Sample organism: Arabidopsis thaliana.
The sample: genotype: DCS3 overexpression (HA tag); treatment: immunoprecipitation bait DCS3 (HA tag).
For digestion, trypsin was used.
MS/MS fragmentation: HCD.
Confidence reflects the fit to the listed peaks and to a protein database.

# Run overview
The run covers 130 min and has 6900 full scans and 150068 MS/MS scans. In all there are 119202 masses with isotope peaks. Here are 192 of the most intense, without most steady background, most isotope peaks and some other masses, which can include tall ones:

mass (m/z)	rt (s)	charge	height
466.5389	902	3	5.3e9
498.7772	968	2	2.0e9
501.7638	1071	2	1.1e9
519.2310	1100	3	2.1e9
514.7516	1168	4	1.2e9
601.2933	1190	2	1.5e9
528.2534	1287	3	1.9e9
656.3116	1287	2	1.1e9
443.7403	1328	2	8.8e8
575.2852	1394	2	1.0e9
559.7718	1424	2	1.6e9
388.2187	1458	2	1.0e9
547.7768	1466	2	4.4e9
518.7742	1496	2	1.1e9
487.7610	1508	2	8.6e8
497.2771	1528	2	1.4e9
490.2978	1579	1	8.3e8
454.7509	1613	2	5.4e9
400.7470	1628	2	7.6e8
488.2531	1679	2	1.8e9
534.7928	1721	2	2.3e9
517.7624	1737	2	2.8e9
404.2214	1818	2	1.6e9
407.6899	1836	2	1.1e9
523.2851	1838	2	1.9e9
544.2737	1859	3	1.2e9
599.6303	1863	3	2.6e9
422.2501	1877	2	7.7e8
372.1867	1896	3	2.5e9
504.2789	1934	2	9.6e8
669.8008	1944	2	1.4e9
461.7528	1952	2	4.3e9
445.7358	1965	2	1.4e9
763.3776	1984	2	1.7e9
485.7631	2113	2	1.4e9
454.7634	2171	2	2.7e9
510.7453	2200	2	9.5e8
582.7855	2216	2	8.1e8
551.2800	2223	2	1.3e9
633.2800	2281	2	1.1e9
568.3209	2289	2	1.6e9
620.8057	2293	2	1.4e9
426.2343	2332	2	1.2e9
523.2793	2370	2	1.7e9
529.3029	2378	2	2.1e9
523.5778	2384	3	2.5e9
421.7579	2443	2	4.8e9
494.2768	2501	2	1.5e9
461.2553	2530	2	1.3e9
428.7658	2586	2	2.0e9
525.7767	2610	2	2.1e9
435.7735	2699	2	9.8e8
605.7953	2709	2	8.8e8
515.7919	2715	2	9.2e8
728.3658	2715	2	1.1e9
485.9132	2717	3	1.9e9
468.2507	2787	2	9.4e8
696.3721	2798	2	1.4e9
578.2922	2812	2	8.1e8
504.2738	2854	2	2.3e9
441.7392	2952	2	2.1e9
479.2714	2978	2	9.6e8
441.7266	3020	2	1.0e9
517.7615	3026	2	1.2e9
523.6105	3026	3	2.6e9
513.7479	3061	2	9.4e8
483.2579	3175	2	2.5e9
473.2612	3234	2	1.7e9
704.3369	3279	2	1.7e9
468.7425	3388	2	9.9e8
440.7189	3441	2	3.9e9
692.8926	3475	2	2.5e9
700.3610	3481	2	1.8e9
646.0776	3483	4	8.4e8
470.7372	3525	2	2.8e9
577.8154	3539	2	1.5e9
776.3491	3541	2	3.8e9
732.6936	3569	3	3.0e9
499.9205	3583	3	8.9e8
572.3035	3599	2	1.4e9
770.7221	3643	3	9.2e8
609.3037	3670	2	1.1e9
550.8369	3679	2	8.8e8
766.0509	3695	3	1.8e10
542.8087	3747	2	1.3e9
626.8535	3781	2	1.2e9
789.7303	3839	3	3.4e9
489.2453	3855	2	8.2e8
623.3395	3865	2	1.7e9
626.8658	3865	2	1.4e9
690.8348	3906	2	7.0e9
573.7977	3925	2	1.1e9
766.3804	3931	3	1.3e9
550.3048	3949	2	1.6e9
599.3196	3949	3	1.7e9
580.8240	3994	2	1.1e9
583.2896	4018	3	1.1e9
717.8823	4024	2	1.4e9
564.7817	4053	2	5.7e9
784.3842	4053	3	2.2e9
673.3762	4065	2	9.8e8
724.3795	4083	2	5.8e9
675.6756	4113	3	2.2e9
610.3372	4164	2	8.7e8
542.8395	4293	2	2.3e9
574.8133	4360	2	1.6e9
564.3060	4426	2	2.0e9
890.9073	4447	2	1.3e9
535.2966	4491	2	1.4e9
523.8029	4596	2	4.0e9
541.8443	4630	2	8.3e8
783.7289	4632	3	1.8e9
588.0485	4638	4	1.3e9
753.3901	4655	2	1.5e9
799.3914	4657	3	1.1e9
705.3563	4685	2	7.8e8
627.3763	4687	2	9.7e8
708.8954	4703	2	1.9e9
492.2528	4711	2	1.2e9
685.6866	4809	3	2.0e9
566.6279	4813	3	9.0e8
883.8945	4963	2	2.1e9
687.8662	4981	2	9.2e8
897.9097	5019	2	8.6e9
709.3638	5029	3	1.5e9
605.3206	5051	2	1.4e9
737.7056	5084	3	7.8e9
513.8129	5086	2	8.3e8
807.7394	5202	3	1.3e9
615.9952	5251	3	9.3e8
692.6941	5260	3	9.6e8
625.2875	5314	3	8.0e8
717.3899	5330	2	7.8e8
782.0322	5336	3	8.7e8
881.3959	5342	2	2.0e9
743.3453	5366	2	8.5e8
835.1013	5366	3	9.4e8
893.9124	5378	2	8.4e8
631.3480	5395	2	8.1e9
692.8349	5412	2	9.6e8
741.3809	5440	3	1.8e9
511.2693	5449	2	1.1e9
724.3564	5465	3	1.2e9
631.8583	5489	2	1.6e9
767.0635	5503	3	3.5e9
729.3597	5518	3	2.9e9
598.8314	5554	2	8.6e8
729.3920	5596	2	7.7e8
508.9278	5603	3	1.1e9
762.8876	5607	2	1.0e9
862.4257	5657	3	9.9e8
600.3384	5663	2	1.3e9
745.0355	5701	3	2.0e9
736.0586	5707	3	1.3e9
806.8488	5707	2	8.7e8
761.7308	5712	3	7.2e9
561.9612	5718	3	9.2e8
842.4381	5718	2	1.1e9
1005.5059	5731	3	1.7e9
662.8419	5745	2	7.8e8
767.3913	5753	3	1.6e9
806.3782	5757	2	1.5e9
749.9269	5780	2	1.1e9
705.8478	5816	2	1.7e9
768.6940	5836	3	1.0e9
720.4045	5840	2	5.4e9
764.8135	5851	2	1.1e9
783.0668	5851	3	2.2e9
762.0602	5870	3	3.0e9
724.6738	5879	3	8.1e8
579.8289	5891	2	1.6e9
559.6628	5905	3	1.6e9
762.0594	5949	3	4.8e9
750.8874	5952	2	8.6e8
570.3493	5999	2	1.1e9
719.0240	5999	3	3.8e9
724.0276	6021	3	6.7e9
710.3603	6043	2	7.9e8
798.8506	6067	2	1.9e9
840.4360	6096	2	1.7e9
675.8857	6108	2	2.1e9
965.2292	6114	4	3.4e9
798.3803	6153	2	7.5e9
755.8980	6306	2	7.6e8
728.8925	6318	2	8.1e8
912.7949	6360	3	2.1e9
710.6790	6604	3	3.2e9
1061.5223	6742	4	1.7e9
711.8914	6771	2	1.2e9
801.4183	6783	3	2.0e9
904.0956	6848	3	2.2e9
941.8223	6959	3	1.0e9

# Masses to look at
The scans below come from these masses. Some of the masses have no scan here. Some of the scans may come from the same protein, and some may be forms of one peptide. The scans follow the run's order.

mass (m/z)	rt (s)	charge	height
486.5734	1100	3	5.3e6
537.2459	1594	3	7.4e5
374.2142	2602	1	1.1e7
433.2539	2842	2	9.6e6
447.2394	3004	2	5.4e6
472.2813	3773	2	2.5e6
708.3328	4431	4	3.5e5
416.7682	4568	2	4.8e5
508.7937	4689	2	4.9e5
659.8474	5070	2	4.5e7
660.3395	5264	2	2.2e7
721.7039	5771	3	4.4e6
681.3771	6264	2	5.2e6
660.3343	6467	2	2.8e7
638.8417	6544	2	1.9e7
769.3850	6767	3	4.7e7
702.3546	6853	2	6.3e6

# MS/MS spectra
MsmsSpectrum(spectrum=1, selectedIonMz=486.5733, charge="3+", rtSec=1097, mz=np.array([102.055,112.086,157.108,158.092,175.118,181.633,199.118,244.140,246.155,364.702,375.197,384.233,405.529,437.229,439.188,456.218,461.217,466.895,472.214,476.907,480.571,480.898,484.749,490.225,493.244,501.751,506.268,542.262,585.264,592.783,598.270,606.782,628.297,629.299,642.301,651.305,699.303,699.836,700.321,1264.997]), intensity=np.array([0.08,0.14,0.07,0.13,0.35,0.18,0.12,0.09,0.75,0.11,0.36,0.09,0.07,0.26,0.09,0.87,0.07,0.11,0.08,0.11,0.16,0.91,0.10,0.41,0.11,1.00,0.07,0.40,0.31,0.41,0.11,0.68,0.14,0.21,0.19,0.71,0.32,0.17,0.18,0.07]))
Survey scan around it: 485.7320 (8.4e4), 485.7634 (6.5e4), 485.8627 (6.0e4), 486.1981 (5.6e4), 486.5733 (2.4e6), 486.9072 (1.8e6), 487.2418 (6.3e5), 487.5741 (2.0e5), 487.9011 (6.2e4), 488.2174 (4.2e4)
Peak identities: y1+ = 175.118, y2+ = 246.155, y3+ = 375.197, y4+ = 490.225, y7++ = 437.229, y8++ = 501.751, y10+++ = 405.529, y11++ = 651.305, b2+ = 244.140, b4+ = 456.218, b5+ = 585.264, b6+ = 699.303, b8++ = 484.749, b9++ = 542.262, b10++ = 606.782, b11++ = 642.301, y1-H2O+ = 157.108, y1-NH3+ = 158.092, y4-H2O+ = 472.214, y5-NH3+ = 629.299, b4-NH3+ = 439.188, b10-NH3++ = 598.270, precursor-H2O+++ = 480.571, precursor-NH3+++ = 480.898, internal NIR = 384.233, imm(E) = 102.055, imm(R-NH3) = 112.086
Call: RSPDENIRDEAR (confidence 0.99)
Source protein: Threonine synthase 2, chloroplastic (TS2, Q9SSP5)

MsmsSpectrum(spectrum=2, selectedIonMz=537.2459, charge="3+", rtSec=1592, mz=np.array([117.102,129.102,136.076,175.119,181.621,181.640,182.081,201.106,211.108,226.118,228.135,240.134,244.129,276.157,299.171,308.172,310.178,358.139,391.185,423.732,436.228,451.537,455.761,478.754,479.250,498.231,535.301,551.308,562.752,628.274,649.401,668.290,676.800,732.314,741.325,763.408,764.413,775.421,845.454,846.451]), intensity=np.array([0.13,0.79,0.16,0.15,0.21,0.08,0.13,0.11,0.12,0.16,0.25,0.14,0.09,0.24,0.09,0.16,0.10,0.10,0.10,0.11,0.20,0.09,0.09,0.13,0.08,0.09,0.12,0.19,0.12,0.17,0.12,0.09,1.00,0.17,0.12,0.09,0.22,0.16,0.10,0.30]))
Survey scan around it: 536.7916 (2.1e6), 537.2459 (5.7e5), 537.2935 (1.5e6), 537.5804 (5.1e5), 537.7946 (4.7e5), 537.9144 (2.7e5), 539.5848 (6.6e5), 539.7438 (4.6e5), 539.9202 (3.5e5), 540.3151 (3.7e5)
Peak identities: y1+ = 175.119, y4+ = 551.308, y4++ = 276.157, y6++ = 391.185, y8++ = 498.231, y9++ = 562.752, y10++ = 628.274, y11++ = 676.800, y11+++ = 451.537, y12++ = 741.325, y11-NH3++ = 668.290, y12-H2O++ = 732.314, b2-H2O+ = 240.134, imm(Y) = 136.076
Call: KEPMEVDDDYGRR (confidence 0.99)
Source protein: At1g80930/F23A5_23 (At1g80930, Q9SAG7)

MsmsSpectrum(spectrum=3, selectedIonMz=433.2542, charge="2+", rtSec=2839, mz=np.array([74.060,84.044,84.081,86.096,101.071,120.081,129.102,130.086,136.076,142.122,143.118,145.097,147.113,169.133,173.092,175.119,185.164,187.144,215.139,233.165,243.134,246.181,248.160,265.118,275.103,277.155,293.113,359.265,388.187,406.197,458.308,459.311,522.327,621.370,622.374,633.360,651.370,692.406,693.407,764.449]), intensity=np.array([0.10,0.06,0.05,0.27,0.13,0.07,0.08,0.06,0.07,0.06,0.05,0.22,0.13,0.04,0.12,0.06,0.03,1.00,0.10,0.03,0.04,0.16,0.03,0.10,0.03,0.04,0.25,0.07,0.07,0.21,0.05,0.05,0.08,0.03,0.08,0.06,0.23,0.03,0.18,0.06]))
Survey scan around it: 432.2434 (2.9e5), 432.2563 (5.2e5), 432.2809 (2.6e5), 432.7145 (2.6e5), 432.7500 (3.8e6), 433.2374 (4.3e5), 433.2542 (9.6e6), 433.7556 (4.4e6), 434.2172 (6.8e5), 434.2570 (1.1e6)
Peak identities: y1+ = 147.113, y2+ = 246.181, y3+ = 359.265, y4+ = 522.327, y5+ = 651.370, y6+ = 764.449, b2+ = 215.139, y1-H2O+ = 129.102, y1-NH3+ = 130.086, y5-H2O+ = 633.360, a1+ = 74.060, a2+ = 187.144, internal IE = 243.134, internal EY-CO = 265.118, internal EY-H2O = 275.103, internal YL = 277.155, internal EY = 293.113, internal IEY-H2O = 388.187, internal IEY = 406.197, imm(E-H2O) = 84.044, imm(K-NH3) = 84.081, imm(L/I) = 86.096, imm(Y) = 136.076
Call: TIEYLVK (confidence 0.99)
Source protein: Signal recognition particle 43 kDa protein, chloroplastic (CAO, O22265)

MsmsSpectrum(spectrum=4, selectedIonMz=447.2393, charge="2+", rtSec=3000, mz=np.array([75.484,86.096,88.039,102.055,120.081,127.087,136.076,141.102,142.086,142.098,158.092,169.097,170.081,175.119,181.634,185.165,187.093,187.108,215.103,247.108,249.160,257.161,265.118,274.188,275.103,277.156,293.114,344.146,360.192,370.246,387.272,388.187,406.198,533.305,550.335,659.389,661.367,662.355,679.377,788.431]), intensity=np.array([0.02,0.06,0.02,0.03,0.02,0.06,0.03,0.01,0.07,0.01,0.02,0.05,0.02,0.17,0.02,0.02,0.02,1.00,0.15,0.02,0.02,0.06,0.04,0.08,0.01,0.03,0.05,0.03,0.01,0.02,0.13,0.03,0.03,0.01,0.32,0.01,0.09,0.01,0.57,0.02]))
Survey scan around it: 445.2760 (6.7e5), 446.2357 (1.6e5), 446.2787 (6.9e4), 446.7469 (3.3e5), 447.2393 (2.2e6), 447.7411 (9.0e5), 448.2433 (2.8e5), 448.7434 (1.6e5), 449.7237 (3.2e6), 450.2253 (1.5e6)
Peak identities: y1+ = 175.119, y2+ = 274.188, y3+ = 387.272, y4+ = 550.335, y5+ = 679.377, b2+ = 215.103, b3+ = 344.146, y1-NH3+ = 158.092, y2-NH3+ = 257.161, y3-NH3+ = 370.246, y4-NH3+ = 533.305, y5-H2O+ = 661.367, y5-NH3+ = 662.355, a1+ = 88.039, a2+ = 187.108, internal YL-CO = 249.160, internal EY-CO = 265.118, internal EY-H2O = 275.103, internal YL = 277.156, internal EY = 293.114, internal EYL-H2O = 388.187, internal EYL = 406.198, imm(L/I) = 86.096, imm(E) = 102.055, imm(Y) = 136.076
Call: DVEYLVR (confidence 0.99)
Source protein: Signal recognition particle 43 kDa protein, chloroplastic (CAO, O22265)

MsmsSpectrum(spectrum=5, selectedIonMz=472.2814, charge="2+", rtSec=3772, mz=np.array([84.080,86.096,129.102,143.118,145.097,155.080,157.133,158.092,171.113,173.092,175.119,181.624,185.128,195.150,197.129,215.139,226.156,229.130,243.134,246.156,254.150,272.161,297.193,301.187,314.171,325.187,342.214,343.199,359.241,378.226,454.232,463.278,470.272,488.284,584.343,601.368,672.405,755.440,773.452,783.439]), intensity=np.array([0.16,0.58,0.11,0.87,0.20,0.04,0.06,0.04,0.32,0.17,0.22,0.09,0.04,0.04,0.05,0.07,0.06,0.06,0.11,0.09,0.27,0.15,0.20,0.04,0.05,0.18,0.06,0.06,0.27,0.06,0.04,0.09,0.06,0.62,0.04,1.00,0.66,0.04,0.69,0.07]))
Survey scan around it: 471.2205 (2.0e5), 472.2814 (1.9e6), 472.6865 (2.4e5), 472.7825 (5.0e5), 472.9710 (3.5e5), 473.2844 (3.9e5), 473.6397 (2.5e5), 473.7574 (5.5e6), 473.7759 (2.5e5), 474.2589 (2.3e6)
Peak identities: y1+ = 175.119, y2+ = 246.156, y3+ = 359.241, y4+ = 488.284, y5+ = 601.368, y5++ = 301.187, y6+ = 672.405, y7+ = 773.452, b2+ = 171.113, b3+ = 272.161, b4+ = 343.199, y1-NH3+ = 158.092, y2-NH3+ = 229.130, y3-NH3+ = 342.214, y4-H2O+ = 470.272, y5-NH3+ = 584.343, y7-H2O+ = 755.440, y7-H2O++ = 378.226, b3-H2O+ = 254.150, b4-H2O+ = 325.187, a2+ = 143.118, precursor-H2O++ = 463.278, internal TA-CO = 145.097, internal TA-H2O = 155.080, internal AL-CO = 157.133, internal TA = 173.092, internal AL = 185.128, internal LT-H2O = 197.129, internal LT = 215.139, internal LE = 243.134, internal ALE = 314.171, imm(L/I) = 86.096
Call: GLTALELAR (confidence 0.99)
Source protein: Signal recognition particle 43 kDa protein, chloroplastic (CAO, O22265)

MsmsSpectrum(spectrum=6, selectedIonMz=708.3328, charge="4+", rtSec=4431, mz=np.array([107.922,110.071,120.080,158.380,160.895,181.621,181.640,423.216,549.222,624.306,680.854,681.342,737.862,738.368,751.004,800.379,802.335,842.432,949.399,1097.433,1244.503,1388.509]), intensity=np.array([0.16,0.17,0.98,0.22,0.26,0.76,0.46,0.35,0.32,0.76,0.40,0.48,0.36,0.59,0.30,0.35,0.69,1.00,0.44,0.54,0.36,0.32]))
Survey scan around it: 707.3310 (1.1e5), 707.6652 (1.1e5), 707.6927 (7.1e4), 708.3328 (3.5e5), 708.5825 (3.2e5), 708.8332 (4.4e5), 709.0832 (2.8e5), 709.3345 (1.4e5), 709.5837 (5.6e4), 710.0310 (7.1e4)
Peak identities: no ion series assigned
Call: unidentified

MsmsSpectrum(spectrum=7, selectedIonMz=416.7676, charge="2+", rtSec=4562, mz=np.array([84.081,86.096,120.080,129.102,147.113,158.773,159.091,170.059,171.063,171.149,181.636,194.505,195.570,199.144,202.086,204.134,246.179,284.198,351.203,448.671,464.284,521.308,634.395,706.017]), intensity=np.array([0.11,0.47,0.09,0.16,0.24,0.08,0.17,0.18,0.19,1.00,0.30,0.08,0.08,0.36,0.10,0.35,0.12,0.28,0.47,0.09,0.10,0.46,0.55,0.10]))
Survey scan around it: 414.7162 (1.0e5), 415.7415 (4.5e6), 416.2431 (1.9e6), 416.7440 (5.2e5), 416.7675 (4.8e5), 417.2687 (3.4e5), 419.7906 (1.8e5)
Peak identities: y1+ = 147.113, y2+ = 204.134, y3+ = 351.203, y4+ = 464.284, y5+ = 521.308, y6+ = 634.395, b2+ = 199.144, y1-H2O+ = 129.102, a2+ = 171.149, internal IGL = 284.198, imm(K-NH3) = 84.081, imm(L/I) = 86.096, imm(F) = 120.080
Call: VVIGLFGK (confidence 0.99)
Source protein: Peptidyl-prolyl cis-trans isomerase CYP19-4 (CYP19-4, Q8LDP4)

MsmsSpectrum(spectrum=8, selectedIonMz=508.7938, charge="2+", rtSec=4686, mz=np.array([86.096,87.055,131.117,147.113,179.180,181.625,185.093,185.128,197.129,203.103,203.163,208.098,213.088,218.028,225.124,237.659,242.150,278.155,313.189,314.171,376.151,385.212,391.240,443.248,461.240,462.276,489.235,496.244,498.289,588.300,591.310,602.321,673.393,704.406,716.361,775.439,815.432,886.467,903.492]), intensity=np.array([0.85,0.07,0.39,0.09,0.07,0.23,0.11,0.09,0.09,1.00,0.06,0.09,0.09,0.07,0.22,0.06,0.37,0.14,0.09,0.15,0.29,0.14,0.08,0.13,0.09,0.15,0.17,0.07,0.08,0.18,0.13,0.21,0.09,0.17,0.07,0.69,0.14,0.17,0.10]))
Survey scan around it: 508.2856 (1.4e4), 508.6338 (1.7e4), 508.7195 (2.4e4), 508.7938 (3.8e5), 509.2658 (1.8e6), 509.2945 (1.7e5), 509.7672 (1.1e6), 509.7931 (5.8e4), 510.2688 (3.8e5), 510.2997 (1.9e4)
Peak identities: y1+ = 147.113, y2+ = 278.155, y3+ = 391.240, y4+ = 462.276, y5+ = 591.310, y6+ = 704.406, y7+ = 775.439, y8+ = 903.492, b2+ = 242.150, b3+ = 313.189, y8-NH3+ = 886.467, y8-H2O++ = 443.248, b2-NH3+ = 225.124, internal AL = 185.128, internal ALE = 314.171, internal ALEA = 385.212, imm(L/I) = 86.096
Call: LQALEALMK (confidence 0.99)
Source protein: Putative fucosyltransferase-like protein (FUT12, Q9FX97) (or a close relative)

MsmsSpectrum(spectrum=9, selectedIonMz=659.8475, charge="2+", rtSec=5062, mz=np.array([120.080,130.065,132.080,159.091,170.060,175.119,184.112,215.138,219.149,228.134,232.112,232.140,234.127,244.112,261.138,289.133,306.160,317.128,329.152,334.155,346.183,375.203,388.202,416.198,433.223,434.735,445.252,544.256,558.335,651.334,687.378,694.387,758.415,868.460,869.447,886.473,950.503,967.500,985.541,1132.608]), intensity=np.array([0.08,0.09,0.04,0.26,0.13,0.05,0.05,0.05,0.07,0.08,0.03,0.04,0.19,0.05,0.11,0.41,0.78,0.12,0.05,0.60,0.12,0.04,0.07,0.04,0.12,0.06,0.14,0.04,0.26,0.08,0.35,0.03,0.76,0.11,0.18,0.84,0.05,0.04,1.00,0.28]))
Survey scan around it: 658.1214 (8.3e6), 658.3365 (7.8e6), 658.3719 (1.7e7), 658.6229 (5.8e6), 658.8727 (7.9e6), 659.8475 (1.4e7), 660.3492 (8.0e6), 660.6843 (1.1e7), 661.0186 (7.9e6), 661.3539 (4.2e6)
Peak identities: y1+ = 175.119, y2+ = 232.140, y3+ = 346.183, y4+ = 445.252, y5+ = 558.335, y6+ = 687.378, y7+ = 758.415, y8+ = 886.473, y9+ = 985.541, y10+ = 1132.608, b2+ = 334.155, b3+ = 433.223, y8-H2O+ = 868.460, y8-NH3+ = 869.447, y8-H2O++ = 434.735, b4-NH3+ = 544.256, a2+ = 306.160, precursor-NH3++ = 651.334, internal VQ = 228.134, internal FVQ = 375.203, imm(F) = 120.080, imm(W) = 159.091
Call: WFVQAELVNGR (confidence 0.99)
Source protein: Chlorophyll a-b binding protein 4, chloroplastic (LHCA4, P27521)

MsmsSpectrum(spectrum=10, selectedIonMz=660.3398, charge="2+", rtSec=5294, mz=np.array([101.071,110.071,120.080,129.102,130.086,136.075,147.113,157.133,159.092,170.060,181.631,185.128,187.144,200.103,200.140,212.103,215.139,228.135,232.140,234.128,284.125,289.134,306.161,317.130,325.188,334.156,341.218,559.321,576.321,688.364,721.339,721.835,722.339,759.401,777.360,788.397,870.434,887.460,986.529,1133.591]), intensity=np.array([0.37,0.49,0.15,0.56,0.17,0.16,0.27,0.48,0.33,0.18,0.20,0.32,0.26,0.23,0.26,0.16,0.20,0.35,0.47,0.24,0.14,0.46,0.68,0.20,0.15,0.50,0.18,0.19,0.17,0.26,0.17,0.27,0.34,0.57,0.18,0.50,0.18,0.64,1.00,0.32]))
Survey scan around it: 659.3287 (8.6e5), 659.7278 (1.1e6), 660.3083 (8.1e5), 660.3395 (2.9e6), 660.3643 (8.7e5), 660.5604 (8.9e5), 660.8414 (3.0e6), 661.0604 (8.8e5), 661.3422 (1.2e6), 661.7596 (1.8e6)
Relative to scan 9, this peptide measures about 0.98 Da heavier. Recurring here: scan 9's b2+ and y2+. Moved by the same mass: that scan's y5+ to 559.321, y6+ to 688.364, y7+ to 759.401, y8+ to 887.460, y9+ to 986.529.
Peak identities: y2+ = 232.140, y5+ = 559.321, y6+ = 688.364, y7+ = 759.401, y8+ = 887.460, y9+ = 986.529, y10+ = 1133.591, b2+ = 334.156, y8-NH3+ = 870.434, a2+ = 306.161, internal QA = 200.103, internal VQ-CO = 200.140, internal VQ = 228.135, imm(Q) = 101.071, imm(F) = 120.080, imm(W) = 159.092
Call: WFVQAELVN[+0.9840]GR (confidence 0.98)
Source protein: Chlorophyll a-b binding protein 4, chloroplastic (LHCA4, P27521)

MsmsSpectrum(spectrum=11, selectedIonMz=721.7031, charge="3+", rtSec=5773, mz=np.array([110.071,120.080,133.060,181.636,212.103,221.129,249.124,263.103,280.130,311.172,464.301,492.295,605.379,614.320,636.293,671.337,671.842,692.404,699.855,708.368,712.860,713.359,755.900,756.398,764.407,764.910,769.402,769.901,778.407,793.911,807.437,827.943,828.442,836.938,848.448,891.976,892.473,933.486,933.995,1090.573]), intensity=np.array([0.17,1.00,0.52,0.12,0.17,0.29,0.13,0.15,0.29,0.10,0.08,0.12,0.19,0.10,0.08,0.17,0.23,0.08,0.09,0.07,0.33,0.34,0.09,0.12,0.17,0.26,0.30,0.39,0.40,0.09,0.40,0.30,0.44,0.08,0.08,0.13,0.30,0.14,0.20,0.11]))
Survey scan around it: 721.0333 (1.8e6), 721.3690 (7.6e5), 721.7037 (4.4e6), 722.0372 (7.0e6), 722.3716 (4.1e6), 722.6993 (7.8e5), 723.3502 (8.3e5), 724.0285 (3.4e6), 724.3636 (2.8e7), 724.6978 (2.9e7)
Peak identities: y1+ = 133.060, y2+ = 280.130, b4+ = 492.295, b5+ = 605.379, b7+ = 807.437, b9+ = 1090.573, b10++ = 614.320, b11++ = 671.337, b13++ = 778.407, b14++ = 827.943, b15++ = 891.976, y2-NH3+ = 263.103, b12-H2O++ = 712.860, b13-H2O++ = 769.402, b13-NH3++ = 769.901, b16-H2O++ = 933.486, a4+ = 464.301, internal TF-CO = 221.129, internal TF = 249.124, internal PWHNT = 636.293, imm(H) = 110.071, imm(F) = 120.080, b11++ M+1 = 671.842, b12-H2O++ M+1 = 713.359, b14++ M+1 = 828.442, b16-H2O++ M+1 = 933.995
Call: LLQHLSDPWHNTIVQTFN (confidence 0.99)
Source protein: Chlorophyll a-b binding protein 4, chloroplastic (LHCA4, P27521)

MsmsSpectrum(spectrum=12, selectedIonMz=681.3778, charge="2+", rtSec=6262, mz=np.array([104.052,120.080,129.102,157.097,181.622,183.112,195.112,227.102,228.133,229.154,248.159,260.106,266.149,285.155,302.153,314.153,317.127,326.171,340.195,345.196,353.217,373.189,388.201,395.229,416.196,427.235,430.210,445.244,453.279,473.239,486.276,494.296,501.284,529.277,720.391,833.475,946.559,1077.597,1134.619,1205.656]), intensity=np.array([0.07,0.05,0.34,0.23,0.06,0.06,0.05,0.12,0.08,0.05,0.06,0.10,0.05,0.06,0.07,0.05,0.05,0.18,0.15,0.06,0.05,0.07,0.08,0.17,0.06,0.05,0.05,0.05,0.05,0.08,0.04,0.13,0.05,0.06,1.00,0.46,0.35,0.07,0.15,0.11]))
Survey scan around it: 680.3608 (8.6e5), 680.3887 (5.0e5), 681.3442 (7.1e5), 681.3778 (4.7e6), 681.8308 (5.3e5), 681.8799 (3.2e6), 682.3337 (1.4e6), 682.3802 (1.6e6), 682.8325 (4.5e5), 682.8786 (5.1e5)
Peak identities: y2+ = 248.159, y3+ = 395.229, y4+ = 494.296, y6+ = 720.391, y7+ = 833.475, y8+ = 946.559, y9+ = 1077.597, y10+ = 1134.619, y11+ = 1205.656, b2+ = 157.097, b3+ = 228.133, b4+ = 285.155, b5+ = 416.196, b6+ = 529.277, a2+ = 129.102, a5+ = 388.201, a6+ = 501.284, internal PE = 227.102, internal AGM = 260.106, internal GML = 302.153, internal PEV = 326.171, internal AGML = 373.189, internal PEVF = 473.239, imm(M) = 104.052, imm(F) = 120.080
Call: GVAGMLLPEVFTK (confidence 0.99)
Source protein: Chlorophyll a-b binding protein 4, chloroplastic (LHCA4, P27521)

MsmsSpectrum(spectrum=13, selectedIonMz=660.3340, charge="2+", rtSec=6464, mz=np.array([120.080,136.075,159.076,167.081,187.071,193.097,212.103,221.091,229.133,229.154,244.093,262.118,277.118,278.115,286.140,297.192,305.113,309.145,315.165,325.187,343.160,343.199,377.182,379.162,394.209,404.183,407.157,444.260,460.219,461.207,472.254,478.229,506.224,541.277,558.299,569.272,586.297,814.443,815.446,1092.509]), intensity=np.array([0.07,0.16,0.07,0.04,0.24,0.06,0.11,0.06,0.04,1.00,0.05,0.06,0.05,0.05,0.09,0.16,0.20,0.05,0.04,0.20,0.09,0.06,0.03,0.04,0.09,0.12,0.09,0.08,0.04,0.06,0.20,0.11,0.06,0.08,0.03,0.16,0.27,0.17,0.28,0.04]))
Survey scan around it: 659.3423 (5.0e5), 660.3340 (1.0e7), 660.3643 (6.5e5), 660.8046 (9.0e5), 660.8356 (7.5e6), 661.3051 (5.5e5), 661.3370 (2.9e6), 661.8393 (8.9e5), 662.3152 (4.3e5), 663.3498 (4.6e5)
Peak identities: y2+ = 229.154, y3+ = 343.199, y8+ = 814.443, b2+ = 187.071, b3+ = 286.140, b4+ = 343.160, b5+ = 506.224, y3-H2O+ = 325.187, y4-H2O+ = 472.254, a2+ = 159.076, a4+ = 315.165, a5+ = 478.229, internal GY-CO = 193.097, internal NP = 212.103, internal GY = 221.091, internal FN = 262.118, internal PGGIFN = 586.297, imm(F) = 120.080, imm(Y) = 136.075
Call: GEVGYPGGIFNPL (confidence 0.99)
Source protein: Chlorophyll a-b binding protein 4, chloroplastic (LHCA4, P27521)

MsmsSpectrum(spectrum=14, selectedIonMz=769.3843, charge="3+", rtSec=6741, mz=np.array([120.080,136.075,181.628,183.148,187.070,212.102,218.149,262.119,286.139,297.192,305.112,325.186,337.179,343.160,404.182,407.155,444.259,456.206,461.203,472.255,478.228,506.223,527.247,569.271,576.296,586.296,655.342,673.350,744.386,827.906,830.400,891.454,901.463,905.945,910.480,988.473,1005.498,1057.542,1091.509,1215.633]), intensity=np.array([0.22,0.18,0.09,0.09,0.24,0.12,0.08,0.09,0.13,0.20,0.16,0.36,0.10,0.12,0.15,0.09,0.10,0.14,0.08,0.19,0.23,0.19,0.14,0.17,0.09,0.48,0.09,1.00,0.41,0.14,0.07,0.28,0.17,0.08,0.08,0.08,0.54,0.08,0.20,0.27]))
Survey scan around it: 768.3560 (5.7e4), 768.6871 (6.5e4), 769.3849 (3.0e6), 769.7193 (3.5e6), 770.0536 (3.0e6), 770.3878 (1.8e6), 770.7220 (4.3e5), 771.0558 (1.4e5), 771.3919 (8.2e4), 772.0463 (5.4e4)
Compared with scan 13, the neutral mass is about 986.48 Da heavier. Shared peaks include that scan's b2+, b3+, b4+ and b5+. Moved by the same mass: that scan's y2+ to 1215.633 (y11+ here).
Peak identities: y2+ = 218.149, y5+ = 576.296, y6+ = 673.350, y6++ = 337.179, y7+ = 744.386, y8+ = 891.454, y9+ = 1005.498, y11+ = 1215.633, b2+ = 187.070, b3+ = 286.139, b4+ = 343.160, b5+ = 506.223, b9+ = 830.400, b11+ = 1091.509, y6-H2O+ = 655.342, y9-NH3+ = 988.473, a5+ = 478.228, internal NP = 212.102, internal FN = 262.119, internal NPL = 325.186, internal PTQE = 456.206, internal IFNP = 472.255, internal PTQEA = 527.247, internal PGGIFN = 586.296, imm(F) = 120.080, imm(Y) = 136.075
Call: GEVGYPGGIFNPLNFAPTQEAK (confidence 0.99)
Source protein: Chlorophyll a-b binding protein 4, chloroplastic (LHCA4, P27521)

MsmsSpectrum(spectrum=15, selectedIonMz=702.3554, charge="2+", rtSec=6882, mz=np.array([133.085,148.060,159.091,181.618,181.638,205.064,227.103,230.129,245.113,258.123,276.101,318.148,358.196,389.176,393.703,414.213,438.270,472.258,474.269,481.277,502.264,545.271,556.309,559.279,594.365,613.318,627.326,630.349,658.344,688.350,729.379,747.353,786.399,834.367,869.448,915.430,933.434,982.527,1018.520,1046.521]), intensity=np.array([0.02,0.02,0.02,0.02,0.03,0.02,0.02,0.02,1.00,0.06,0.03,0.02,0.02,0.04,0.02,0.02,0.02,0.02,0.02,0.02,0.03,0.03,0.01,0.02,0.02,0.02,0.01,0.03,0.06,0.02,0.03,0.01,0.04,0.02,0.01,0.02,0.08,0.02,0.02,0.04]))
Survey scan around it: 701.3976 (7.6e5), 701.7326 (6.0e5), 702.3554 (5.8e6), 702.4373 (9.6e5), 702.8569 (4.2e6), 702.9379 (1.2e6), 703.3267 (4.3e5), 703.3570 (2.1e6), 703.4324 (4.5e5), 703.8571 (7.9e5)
Peak identities: y1+ = 148.060, y2+ = 245.113, y3+ = 358.196, b2+ = 258.123, b5+ = 559.279, b6+ = 658.344, b7+ = 729.379, b8+ = 786.399, b9+ = 933.434, b10+ = 1046.521, y2-H2O+ = 227.103, b9-H2O+ = 915.430, a2+ = 230.129, a6+ = 630.349, a10+ = 1018.520, internal GM[+15.9949] = 205.064, internal AGM[+15.9949] = 276.101, internal GM[+15.9949]L = 318.148, imm(W) = 159.091
Call: WAMLGVAGM[+15.9949]LLPE (confidence 0.99)
Source protein: Chlorophyll a-b binding protein 4, chloroplastic (LHCA4, P27521)

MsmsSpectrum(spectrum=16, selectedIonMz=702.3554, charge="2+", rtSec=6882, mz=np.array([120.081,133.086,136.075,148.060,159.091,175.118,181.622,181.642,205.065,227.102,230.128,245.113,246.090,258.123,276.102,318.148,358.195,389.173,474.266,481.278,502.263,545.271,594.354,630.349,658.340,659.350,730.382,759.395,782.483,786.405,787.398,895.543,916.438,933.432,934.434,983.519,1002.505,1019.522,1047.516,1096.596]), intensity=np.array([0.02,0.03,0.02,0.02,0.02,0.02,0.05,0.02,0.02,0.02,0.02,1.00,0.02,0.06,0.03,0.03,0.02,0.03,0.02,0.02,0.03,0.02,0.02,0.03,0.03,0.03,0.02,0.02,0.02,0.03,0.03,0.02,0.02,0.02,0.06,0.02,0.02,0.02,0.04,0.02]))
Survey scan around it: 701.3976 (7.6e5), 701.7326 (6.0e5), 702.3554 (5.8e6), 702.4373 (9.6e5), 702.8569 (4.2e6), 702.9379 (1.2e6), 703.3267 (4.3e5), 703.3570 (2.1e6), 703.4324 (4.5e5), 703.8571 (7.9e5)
The same precursor as scan 15 and at about the same time. Shared peaks include scan 15's b2+, b6+, b8+, b9+, y1+, y2+ and y3+.
Peak identities: y1+ = 148.060, y2+ = 245.113, y3+ = 358.195, b2+ = 258.123, b6+ = 658.340, b8+ = 786.405, b9+ = 933.432, y2-H2O+ = 227.102, a2+ = 230.128, internal GM[+15.9949] = 205.065, internal AGM[+15.9949] = 276.102, internal GM[+15.9949]L = 318.148, imm(W) = 159.091
Call: WAMLGVAGM[+15.9949]LLPE (confidence 0.65); alternatively WAM[+15.9949]LGVAGMLLPE (confidence 0.35)
Same sequence; the site is what is uncertain.
Source protein: Chlorophyll a-b binding protein 4, chloroplastic (LHCA4, P27521)

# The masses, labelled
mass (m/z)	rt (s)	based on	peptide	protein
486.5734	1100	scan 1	RSPDENIRDEAR	TS2
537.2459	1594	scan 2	KEPMEVDDDYGRR	At1g80930/F23A5_23 (Q9SAG7)
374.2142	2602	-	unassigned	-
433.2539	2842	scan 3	TIEYLVK	CAO
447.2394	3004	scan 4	DVEYLVR	CAO
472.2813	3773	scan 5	GLTALELAR	CAO
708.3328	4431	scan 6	unassigned	-
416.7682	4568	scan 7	VVIGLFGK	CYP19-4
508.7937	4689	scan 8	LQALEALMK	FUT12 (or a close relative)
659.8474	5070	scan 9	WFVQAELVNGR	LHCA4
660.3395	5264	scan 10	WFVQAELVN[+0.9840]GR	LHCA4
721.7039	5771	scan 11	LLQHLSDPWHNTIVQTFN	LHCA4
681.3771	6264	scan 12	GVAGMLLPEVFTK	LHCA4
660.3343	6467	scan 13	GEVGYPGGIFNPL	LHCA4
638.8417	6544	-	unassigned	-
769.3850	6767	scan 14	GEVGYPGGIFNPLNFAPTQEAK	LHCA4
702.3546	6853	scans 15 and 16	WAMLGVAGM[+15.9949]LLPE	LHCA4

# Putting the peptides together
- Scans 3, 4 and 5: 3 peptides of Signal recognition particle 43 kDa protein, chloroplastic (CAO, O22265). These scans cover residues 227-235, 284-290 and 336-342 of its 373 residues.
- Scans 9, 10, 11, 12, 13, 14, 15 and 16: 6 peptides of Chlorophyll a-b binding protein 4, chloroplastic (LHCA4, P27521). These scans cover residues 91-118, 181-202 and 234-251 of its 251 residues.